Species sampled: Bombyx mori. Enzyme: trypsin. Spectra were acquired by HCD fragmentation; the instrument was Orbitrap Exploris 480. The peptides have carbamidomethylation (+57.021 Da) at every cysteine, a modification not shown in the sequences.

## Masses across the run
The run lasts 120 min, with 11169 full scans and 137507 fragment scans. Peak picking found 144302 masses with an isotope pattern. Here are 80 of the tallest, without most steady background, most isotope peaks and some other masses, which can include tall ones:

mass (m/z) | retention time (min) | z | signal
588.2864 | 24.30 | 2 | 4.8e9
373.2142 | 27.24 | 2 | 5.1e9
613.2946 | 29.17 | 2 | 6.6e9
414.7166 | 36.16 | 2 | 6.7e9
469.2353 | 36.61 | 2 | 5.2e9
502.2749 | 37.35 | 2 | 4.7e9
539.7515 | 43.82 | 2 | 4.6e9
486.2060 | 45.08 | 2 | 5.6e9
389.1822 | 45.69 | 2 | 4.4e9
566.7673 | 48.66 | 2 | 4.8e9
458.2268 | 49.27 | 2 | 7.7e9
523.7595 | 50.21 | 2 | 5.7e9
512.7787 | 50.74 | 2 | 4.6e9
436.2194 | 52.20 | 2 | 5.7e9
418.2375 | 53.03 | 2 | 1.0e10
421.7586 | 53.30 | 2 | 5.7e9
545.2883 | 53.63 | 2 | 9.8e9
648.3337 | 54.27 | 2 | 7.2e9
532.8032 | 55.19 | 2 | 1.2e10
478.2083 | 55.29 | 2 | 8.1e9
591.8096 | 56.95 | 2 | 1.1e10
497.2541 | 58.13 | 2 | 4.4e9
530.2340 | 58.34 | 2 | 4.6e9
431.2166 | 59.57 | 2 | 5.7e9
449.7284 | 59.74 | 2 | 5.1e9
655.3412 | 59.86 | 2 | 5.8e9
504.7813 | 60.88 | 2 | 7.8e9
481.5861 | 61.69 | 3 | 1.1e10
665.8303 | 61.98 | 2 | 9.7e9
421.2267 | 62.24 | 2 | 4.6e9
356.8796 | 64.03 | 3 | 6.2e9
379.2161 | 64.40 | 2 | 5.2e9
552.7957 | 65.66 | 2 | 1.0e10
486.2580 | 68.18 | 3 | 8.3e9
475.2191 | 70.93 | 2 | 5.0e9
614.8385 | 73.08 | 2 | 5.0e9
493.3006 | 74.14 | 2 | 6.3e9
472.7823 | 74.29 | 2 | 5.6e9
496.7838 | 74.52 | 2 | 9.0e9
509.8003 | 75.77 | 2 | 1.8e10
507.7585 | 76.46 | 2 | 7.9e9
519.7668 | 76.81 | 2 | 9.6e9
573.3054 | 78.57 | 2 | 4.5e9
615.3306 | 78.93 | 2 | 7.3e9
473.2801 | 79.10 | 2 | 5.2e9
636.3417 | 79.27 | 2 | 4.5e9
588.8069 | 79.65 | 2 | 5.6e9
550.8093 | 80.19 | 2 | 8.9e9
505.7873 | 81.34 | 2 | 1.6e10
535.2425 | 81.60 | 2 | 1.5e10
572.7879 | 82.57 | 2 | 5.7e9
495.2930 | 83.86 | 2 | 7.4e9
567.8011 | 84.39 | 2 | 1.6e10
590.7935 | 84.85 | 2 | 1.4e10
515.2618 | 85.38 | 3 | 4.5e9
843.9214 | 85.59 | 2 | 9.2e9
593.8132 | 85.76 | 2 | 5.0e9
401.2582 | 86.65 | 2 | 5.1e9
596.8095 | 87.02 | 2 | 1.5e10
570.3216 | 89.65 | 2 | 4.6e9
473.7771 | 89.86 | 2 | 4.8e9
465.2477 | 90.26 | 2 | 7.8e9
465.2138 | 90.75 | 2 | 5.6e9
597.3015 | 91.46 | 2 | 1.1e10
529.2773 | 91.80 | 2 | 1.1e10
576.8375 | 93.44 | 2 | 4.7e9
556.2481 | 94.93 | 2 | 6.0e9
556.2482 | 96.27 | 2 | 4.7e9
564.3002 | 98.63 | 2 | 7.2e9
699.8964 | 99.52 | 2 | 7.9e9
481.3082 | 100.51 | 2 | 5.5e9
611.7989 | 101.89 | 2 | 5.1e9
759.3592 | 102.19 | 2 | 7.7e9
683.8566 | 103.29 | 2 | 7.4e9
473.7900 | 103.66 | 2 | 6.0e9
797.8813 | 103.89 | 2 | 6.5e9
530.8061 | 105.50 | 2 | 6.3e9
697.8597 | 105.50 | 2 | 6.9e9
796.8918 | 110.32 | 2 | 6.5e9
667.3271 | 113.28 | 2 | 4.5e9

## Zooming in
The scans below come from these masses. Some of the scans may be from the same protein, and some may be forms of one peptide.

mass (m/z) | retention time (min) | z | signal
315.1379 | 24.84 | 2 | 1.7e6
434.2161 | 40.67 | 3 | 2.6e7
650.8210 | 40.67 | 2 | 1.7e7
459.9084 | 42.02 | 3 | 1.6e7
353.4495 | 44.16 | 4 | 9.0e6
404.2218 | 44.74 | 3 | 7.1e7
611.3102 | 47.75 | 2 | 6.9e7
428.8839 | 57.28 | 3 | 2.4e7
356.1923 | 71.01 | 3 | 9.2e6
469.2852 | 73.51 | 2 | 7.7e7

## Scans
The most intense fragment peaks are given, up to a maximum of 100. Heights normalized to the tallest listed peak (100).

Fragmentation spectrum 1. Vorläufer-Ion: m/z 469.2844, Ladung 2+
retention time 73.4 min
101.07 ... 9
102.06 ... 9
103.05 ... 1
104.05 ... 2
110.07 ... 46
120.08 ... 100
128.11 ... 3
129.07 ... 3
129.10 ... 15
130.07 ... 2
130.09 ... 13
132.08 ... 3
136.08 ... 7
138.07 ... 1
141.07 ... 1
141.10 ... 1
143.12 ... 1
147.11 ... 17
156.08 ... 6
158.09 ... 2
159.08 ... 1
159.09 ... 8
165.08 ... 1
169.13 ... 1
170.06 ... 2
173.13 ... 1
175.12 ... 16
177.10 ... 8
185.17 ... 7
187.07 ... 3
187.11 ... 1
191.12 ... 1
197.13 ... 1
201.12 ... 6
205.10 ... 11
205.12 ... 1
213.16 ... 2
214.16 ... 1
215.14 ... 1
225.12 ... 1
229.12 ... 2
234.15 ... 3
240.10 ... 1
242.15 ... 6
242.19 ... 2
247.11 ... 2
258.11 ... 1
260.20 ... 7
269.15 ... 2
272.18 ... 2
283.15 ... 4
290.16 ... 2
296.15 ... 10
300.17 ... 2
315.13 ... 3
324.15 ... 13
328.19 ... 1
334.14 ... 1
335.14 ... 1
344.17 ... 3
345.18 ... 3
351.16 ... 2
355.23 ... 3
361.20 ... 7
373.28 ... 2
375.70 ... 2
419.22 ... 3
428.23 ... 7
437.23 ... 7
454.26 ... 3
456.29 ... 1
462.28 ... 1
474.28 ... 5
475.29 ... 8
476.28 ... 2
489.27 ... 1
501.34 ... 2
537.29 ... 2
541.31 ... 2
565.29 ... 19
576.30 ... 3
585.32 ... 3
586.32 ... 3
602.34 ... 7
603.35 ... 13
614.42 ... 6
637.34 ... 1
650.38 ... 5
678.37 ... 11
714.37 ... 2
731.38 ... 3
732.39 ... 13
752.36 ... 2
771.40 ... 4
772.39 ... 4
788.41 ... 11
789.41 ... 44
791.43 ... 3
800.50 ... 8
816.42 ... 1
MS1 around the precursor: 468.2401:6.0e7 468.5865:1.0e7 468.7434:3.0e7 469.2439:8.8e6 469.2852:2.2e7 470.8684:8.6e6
Possible identities:
* HWLQILK: 99%
From: procollagen-lysine 5-dioxygenase (A0A8R2GBG6)
Fragment assignments:
110.07	H immonium
565.29	b4
147.11	y1
129.10	y1-H2O
324.15	b2
130.09	y1-NH3
678.37	b5
296.15	a2
101.07	Q immonium
159.09	W immonium
800.50	y6
260.20	y2
428.23	internal WLQ
437.23	b3
614.42	y5
650.38	a5
283.15	b4 2+
355.23	internal LQI
419.22	b3-H2O
373.28	y3
537.29	a4
541.31	internal WLQI
501.34	y4
242.19	y2-H2O
Apparently also in the isolation window: FGEQLWR (2+, m/z 468.24): y1 175.12, b2 205.10, b3 334.14, y2 361.20, y3 474.28, y4 602.34, y5 731.38, y6 788.41

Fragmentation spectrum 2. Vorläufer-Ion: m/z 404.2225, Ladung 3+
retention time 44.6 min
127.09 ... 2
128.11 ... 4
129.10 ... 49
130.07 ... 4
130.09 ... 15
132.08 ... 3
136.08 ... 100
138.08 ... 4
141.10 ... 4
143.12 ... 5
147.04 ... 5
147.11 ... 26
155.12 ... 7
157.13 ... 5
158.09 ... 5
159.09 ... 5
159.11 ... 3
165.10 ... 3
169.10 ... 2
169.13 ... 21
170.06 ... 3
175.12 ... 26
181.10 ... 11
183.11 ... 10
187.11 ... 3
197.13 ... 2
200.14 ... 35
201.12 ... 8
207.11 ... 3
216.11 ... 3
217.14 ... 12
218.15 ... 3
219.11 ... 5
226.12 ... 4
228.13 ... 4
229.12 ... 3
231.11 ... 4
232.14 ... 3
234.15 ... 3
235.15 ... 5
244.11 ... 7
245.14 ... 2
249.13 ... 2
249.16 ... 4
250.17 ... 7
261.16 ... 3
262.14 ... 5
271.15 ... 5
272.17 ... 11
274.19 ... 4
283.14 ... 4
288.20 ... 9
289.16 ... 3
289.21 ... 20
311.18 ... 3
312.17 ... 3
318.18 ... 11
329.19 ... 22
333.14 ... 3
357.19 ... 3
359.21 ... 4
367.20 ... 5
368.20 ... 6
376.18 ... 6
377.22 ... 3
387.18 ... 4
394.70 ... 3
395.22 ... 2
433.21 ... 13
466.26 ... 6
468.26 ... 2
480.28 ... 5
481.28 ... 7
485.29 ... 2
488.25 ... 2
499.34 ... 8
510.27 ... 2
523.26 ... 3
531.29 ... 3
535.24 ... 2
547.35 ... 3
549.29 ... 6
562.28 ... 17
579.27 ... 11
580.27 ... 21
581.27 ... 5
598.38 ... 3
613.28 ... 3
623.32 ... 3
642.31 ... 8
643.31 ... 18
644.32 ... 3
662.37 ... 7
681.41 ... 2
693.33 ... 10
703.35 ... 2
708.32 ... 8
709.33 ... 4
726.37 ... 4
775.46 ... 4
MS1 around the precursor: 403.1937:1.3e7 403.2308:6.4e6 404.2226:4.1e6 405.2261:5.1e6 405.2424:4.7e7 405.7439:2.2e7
Possible identities:
* KGWLLM[+15.9949]HPGR: 90%
From: procollagen-lysine 5-dioxygenase (A0A8R2GBG6)
Fragment assignments:
175.12	y1
329.19	y3
662.37	y6-CH4SO
466.26	y4
549.29	y5-CH4SO
159.09	W immonium
158.09	y1-NH3
775.46	y7-CH4SO
726.37	y6
165.10	y3 2+
232.14	y2
311.18	y3-H2O
312.17	y3-NH3
598.38	b5
613.28	y5
485.29	b4
681.41	b6-CH4SO
169.10	b2-NH3
468.26	b4-NH3
510.27	b9-NH3 2+

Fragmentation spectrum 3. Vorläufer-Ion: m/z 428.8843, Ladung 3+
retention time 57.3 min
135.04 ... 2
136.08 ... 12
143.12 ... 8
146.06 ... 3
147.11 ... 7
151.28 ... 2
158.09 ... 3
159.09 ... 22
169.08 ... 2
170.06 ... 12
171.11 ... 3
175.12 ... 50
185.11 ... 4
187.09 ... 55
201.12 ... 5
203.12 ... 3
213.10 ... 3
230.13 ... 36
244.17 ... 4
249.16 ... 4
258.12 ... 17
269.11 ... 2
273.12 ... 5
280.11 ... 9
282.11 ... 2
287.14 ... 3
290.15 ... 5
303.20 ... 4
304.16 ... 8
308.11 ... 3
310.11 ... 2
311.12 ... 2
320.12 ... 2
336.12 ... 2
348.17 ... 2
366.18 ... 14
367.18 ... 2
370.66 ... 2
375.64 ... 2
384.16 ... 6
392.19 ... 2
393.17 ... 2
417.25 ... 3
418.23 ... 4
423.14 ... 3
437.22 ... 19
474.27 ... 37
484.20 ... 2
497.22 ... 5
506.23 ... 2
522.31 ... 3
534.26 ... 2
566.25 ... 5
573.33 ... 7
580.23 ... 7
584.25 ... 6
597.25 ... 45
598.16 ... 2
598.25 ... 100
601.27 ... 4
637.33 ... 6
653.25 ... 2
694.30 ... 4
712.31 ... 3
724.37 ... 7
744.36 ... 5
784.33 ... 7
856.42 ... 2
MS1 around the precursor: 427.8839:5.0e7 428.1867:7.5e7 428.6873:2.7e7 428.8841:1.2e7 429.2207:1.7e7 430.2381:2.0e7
Possible identities:
* DIHMSQVGLER: 99%
From: procollagen-lysine 5-dioxygenase (A0A8R2GBG6)
Fragment assignments:
175.12	y1
474.27	y4
366.18	b3
304.16	y2
573.33	y5
584.25	b5
497.22	b4
566.25	b5-H2O
201.12	a2
694.30	b6-H2O
417.25	y3
712.31	b6
287.14	y2-NH3
158.09	y1-NH3
348.17	b3-H2O
484.20	internal HMSQ

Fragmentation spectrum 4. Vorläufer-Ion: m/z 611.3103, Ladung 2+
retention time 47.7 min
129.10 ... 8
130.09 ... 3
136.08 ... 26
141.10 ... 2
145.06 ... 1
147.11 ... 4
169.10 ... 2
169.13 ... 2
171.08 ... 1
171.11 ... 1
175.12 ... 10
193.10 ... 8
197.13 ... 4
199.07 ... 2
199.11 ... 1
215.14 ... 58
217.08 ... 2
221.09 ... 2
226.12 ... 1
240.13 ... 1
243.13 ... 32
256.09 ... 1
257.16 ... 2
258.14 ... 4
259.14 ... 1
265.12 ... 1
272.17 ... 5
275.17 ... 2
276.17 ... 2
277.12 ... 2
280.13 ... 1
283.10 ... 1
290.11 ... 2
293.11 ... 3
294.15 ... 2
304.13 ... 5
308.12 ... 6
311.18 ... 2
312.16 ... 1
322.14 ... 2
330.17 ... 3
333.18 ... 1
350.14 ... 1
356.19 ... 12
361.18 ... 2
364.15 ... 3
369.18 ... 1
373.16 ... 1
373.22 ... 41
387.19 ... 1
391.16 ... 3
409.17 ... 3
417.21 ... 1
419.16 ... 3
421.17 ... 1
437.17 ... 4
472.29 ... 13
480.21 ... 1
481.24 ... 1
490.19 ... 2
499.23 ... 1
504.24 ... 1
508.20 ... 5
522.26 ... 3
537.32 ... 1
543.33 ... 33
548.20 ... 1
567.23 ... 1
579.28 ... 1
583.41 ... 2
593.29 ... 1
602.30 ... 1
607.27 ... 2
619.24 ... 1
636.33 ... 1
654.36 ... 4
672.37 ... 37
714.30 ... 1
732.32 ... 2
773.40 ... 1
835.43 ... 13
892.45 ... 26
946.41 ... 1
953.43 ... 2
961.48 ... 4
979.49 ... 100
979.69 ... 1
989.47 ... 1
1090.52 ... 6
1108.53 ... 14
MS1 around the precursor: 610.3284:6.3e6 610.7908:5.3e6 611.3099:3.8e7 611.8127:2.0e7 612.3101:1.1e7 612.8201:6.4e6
Possible identities:
* LESGYEAVPTR: 99%
From: procollagen-lysine 5-dioxygenase (A0A8R2GBG6)
Fragment assignments:
979.49	y9
215.14	a2
373.22	y3
672.37	y6
543.33	y5
243.13	b2
136.08	Y immonium
892.45	y8
1108.53	y10
472.29	y4
835.43	y7
356.19	y3-NH3
175.12	y1
193.10	internal GY-CO
1090.52	y10-H2O
308.12	internal SGY
197.13	internal VP
961.48	y9-H2O
437.17	internal ESGY
654.36	y6-H2O
293.11	internal YE
330.17	b3
364.15	internal YEA
221.09	internal GY
169.13	internal VP-CO
199.07	internal ES-H2O
276.17	y2
217.08	internal ES
732.32	b7-H2O
290.11	internal SGY-H2O
350.14	internal GYE
387.19	b4
259.14	y2-NH3
171.11	internal AV
265.12	internal YE-CO
369.18	b4-H2O
199.11	internal PT
312.16	b3-H2O
602.30	precursor-H2O 2+
145.06	internal SG

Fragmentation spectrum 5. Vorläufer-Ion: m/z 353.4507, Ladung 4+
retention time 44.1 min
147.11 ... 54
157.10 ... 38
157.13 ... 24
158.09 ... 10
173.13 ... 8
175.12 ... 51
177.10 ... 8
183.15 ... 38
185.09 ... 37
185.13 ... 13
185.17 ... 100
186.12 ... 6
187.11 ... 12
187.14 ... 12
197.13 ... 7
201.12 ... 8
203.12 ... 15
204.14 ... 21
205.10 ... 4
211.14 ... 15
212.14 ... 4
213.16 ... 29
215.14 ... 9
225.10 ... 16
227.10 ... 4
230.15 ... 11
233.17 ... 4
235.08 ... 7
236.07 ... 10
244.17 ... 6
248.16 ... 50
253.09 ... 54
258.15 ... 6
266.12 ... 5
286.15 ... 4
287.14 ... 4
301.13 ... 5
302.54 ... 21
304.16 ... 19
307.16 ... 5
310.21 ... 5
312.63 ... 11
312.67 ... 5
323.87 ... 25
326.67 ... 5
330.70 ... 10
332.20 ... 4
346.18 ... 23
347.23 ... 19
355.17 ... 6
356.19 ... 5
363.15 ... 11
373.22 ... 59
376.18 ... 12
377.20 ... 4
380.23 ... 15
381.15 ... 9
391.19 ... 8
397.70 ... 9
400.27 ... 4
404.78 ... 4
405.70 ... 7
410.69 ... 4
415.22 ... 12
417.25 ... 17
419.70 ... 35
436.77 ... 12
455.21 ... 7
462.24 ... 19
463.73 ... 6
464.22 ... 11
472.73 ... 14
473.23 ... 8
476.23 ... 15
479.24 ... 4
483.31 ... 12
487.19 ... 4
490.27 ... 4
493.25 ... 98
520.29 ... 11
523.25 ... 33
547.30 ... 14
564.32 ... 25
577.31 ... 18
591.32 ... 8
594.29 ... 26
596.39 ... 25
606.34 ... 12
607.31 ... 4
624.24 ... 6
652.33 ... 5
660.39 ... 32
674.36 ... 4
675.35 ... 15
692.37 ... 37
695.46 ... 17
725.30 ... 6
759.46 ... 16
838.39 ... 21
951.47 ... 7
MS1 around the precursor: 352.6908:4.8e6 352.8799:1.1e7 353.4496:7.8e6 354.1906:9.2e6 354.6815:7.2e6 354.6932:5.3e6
Possible identities:
* LTHYHEGLLVTK: 99%
From: procollagen-lysine 5-dioxygenase (A0A8R2GBG6)
Fragment assignments:
147.11	y1
248.16	y2
419.70	b7 2+
838.39	b7
347.23	y3
759.46	y7
380.23	y7 2+
476.23	b8 2+
187.14	a2
230.15	y2-H2O
215.14	b2
391.19	b6 2+
197.13	b2-H2O
951.47	b8
326.67	b5 2+
652.33	b5
410.69	b7-H2O 2+
Apparently also in the isolation window: LAFGDGK (2+, m/z 354.19): y2 204.14, b3 332.20, y4 376.18, y5 523.25, y6 594.29

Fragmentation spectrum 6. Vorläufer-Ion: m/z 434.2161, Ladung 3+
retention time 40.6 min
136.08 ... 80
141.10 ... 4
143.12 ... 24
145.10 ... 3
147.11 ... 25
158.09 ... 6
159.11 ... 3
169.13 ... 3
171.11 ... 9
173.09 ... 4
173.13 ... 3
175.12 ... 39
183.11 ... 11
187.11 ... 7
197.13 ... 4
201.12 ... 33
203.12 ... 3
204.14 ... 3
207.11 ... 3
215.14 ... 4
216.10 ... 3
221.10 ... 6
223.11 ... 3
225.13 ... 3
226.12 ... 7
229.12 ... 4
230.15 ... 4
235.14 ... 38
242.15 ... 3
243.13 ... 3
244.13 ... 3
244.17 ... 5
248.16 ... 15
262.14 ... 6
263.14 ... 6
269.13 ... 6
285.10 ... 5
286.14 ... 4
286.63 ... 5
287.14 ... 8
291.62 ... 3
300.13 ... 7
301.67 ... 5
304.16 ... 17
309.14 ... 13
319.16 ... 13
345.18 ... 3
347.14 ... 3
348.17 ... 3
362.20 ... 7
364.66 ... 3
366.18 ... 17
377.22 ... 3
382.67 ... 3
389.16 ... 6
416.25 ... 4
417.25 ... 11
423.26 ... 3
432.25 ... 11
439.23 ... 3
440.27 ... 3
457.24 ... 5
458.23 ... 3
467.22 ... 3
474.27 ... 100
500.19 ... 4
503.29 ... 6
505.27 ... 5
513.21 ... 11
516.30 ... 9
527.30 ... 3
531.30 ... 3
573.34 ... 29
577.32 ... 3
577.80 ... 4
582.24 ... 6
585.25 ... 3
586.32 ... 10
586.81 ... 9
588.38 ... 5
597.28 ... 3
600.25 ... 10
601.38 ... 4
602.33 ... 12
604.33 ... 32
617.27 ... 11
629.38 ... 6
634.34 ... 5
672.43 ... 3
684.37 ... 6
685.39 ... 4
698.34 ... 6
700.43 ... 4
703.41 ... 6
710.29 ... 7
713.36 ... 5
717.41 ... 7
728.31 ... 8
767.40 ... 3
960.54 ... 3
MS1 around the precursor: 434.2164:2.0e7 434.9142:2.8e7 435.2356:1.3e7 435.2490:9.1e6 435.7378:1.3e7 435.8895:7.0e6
Against scan 3, this peptide measures about 16.00 Da heavier. Shared peaks include scan 3's b3, y1, y2, y3, y4 and y5. Moved by the same mass: scan 3's b4 to 513.21, b5 to 600.25, b6 to 728.31.
Possible identities:
* DIHM[+15.9949]SQVGLER: 99%
From: procollagen-lysine 5-dioxygenase (A0A8R2GBG6)
Fragment assignments:
474.27	y4
175.12	y1
201.12	a2
573.34	y5
366.18	b3
304.16	y2
513.21	b4
417.25	y3
600.25	b5
728.31	b6
287.14	y2-NH3
710.29	b6-H2O
684.37	y6-NH3
158.09	y1-NH3
582.24	b5-H2O
457.24	y4-NH3
500.19	internal HM[+15.9949]SQ
229.12	b2
364.66	b6 2+
291.62	b5-H2O 2+
348.17	b3-H2O
Apparently also in the isolation window: IQTDKELINTK (3+, m/z 434.91): y1 147.11, b2 242.15, y2 248.16, y3 362.20, b4 458.23, b5 586.32, y5 588.38, y6 717.41, y8 960.54

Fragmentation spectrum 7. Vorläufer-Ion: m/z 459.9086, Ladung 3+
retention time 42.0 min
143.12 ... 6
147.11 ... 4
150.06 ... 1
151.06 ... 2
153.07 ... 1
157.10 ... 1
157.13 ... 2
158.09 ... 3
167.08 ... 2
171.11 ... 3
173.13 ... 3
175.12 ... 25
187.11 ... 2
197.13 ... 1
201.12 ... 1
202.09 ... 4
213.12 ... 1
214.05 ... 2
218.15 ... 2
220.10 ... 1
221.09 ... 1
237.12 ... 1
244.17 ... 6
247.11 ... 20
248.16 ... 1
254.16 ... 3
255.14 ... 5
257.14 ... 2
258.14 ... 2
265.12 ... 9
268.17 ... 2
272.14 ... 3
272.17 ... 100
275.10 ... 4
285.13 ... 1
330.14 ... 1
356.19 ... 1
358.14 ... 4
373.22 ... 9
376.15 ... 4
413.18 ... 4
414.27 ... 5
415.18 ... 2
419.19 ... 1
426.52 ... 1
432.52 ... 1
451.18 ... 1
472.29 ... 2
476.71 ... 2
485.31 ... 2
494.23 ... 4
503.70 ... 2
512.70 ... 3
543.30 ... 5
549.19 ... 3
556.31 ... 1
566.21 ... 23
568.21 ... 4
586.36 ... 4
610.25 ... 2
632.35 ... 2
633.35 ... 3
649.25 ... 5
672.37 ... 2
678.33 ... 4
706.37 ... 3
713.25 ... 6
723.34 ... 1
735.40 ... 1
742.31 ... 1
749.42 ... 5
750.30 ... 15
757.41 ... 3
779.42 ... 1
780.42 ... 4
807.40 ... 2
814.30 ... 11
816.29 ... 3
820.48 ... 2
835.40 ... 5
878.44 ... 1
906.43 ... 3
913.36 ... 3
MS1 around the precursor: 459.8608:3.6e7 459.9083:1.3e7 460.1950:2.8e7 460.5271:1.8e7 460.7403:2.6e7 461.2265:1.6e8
Relative to scan 4, the neutral mass is about 156.10 Da heavier. Shared peaks include that scan's y1, y3, y4 and y6.
Possible identities:
* RLESGYEAVPTR: 55%
* RLESGYEAVTPR: 35%
The order of two neighbouring residues is in doubt.
From: procollagen-lysine 5-dioxygenase (A0A8R2GBG6), if the peptide is right
Fragment assignments (first sequence):
175.12	y1
373.22	y3
835.40	b7
158.09	y1-NH3
906.43	b8
187.11	y3 2+
472.29	y4
672.37	y6
807.40	a7
356.19	y3-NH3
878.44	a8

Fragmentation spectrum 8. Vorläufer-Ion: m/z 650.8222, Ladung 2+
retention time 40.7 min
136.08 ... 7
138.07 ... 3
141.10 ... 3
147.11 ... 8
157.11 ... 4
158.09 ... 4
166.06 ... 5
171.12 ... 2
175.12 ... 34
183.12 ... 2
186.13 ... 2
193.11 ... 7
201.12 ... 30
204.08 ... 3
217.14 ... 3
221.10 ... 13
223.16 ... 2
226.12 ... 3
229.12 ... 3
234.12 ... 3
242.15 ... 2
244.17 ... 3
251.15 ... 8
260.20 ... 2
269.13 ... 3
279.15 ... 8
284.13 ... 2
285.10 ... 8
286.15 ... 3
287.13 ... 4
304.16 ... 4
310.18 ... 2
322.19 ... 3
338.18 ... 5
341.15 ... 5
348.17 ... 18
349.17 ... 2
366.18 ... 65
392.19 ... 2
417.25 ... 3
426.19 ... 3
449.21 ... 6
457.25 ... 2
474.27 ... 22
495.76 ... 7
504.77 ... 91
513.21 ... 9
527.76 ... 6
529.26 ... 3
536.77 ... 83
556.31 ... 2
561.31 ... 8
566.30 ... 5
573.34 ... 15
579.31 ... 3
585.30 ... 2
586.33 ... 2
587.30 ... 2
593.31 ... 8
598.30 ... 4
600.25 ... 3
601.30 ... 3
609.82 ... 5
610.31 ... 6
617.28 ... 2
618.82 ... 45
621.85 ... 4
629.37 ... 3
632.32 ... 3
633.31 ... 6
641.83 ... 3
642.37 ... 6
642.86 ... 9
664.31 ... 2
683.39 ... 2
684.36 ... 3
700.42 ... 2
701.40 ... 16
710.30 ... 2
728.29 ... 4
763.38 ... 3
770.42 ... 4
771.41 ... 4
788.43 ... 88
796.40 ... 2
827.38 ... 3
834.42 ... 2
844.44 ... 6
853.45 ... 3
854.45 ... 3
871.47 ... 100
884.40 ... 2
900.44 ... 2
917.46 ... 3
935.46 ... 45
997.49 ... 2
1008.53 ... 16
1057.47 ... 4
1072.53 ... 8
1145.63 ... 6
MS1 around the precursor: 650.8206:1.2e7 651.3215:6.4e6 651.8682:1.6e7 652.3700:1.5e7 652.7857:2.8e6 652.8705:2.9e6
The same neutral mass as scan 6, in a different charge state and at about the same time. Recurring here: that scan's b3, b4, b5, y1, y2, y3, y4 and y5.
Possible identities:
* DIHM[+15.9949]SQVGLER: 99%
From: procollagen-lysine 5-dioxygenase (A0A8R2GBG6)
Fragment assignments:
871.47	y8-CH4SO
504.77	y9-CH4SO 2+
788.43	y7
536.77	y9 2+
366.18	b3
935.46	y8
618.82	precursor-CH4SO 2+
175.12	y1
201.12	a2
474.27	y4
348.17	b3-H2O
701.40	y6
1008.53	y9-CH4SO
573.34	y5
513.21	b4
285.10	internal HM[+15.9949]
251.15	internal IH
561.31	y10-CH4SO 2+
1072.53	y9
593.31	y10 2+
527.76	y9-H2O 2+
449.21	b4-CH4SO
338.18	a3
304.16	y2
157.11	y1-H2O
287.13	y2-NH3
771.41	y7-NH3
770.42	y7-H2O
158.09	y1-NH3
229.12	b2
600.25	b5
286.15	y2-H2O
763.38	b7-CH4SO
684.36	y6-NH3
917.46	y8-H2O
827.38	b7
417.25	y3
171.12	internal GL
223.16	internal IH-CO
884.40	b8
683.39	y6-H2O
556.31	y5-NH3

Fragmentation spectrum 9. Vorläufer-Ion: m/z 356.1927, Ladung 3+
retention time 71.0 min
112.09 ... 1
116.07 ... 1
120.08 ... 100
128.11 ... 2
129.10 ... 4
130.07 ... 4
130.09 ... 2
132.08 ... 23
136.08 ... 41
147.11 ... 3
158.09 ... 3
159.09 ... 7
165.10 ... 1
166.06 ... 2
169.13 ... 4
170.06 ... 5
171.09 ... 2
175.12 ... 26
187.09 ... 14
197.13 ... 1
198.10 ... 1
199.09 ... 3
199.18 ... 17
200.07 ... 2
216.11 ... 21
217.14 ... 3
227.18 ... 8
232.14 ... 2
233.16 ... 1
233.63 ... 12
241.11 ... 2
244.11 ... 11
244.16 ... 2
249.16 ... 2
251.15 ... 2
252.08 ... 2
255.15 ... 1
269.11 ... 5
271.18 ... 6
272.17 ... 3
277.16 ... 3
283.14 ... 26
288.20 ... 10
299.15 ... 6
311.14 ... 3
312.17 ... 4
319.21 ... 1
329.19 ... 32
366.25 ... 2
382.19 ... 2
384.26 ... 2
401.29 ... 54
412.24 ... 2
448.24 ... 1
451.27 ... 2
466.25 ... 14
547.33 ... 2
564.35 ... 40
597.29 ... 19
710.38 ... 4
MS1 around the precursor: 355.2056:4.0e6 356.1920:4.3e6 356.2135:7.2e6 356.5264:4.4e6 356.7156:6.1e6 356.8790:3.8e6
Compared with scan 2, this peptide measures about 144.09 Da lighter. The peaks in common include that scan's y1, y2, y3, y3 2+ and y4.
Possible identities:
* GWLLMHPGR: 99%
From: procollagen-lysine 5-dioxygenase (A0A8R2GBG6)
Fragment assignments:
329.19	y3
175.12	y1
216.11	a2
597.29	y5
466.25	y4
233.63	y4 2+
244.11	b2
159.09	W immonium
299.15	y5 2+
710.38	y6
312.17	y3-NH3
158.09	y1-NH3
412.24	y7 2+
382.19	internal LMH
232.14	y2
165.10	y3 2+
112.09	R-NH3 immonium
448.24	y4-H2O

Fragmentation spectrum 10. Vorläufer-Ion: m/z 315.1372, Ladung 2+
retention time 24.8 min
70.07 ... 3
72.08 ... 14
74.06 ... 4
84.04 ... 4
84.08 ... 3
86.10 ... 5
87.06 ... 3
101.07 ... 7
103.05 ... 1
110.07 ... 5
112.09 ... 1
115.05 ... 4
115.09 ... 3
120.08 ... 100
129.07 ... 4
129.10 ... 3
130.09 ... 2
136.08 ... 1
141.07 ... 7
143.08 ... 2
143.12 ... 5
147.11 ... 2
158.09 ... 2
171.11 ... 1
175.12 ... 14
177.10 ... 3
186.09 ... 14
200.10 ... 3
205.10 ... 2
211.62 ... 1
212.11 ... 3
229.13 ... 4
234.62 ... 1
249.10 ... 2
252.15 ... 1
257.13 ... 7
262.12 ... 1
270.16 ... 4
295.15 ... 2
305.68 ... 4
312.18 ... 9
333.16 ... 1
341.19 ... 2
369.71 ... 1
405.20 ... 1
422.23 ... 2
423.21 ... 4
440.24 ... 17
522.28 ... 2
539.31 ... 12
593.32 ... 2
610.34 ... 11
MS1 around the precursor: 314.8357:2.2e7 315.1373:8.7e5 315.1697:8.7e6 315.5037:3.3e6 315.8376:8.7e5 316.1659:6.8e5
Possible identities: unassigned
Seems to contain ions of: FGGAAVQHR (3+, m/z 314.84): y1 175.12, b2 205.10, b3 262.12, y2 312.18, b4 333.16, y3 440.24, y4 539.31, y5 610.34

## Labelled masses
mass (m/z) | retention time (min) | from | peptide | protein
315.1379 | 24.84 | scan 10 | unknown | -
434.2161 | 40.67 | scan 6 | DIHM[+15.9949]SQVGLER | procollagen-lysine 5-dioxygenase (A0A8R2GBG6)
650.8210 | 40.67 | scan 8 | DIHM[+15.9949]SQVGLER | procollagen-lysine 5-dioxygenase (A0A8R2GBG6)
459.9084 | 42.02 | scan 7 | RLESGYEAVPTR (uncertain) | procollagen-lysine 5-dioxygenase (A0A8R2GBG6), if the peptide is right
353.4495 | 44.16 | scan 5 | LTHYHEGLLVTK | procollagen-lysine 5-dioxygenase (A0A8R2GBG6)
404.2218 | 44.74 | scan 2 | KGWLLM[+15.9949]HPGR | procollagen-lysine 5-dioxygenase (A0A8R2GBG6)
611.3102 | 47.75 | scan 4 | LESGYEAVPTR | procollagen-lysine 5-dioxygenase (A0A8R2GBG6)
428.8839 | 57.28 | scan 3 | DIHMSQVGLER | procollagen-lysine 5-dioxygenase (A0A8R2GBG6)
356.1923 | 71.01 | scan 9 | GWLLMHPGR | procollagen-lysine 5-dioxygenase (A0A8R2GBG6)
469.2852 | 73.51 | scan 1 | HWLQILK | procollagen-lysine 5-dioxygenase (A0A8R2GBG6)

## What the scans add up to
- Scans 1, 2, 3, 4, 5, 6, 8 and 9: 6 peptides of procollagen-lysine 5-dioxygenase (A0A8R2GBG6). These scans cover residues 616-644 and 722-743 of its 755 residues. Scan 7 may belong here too.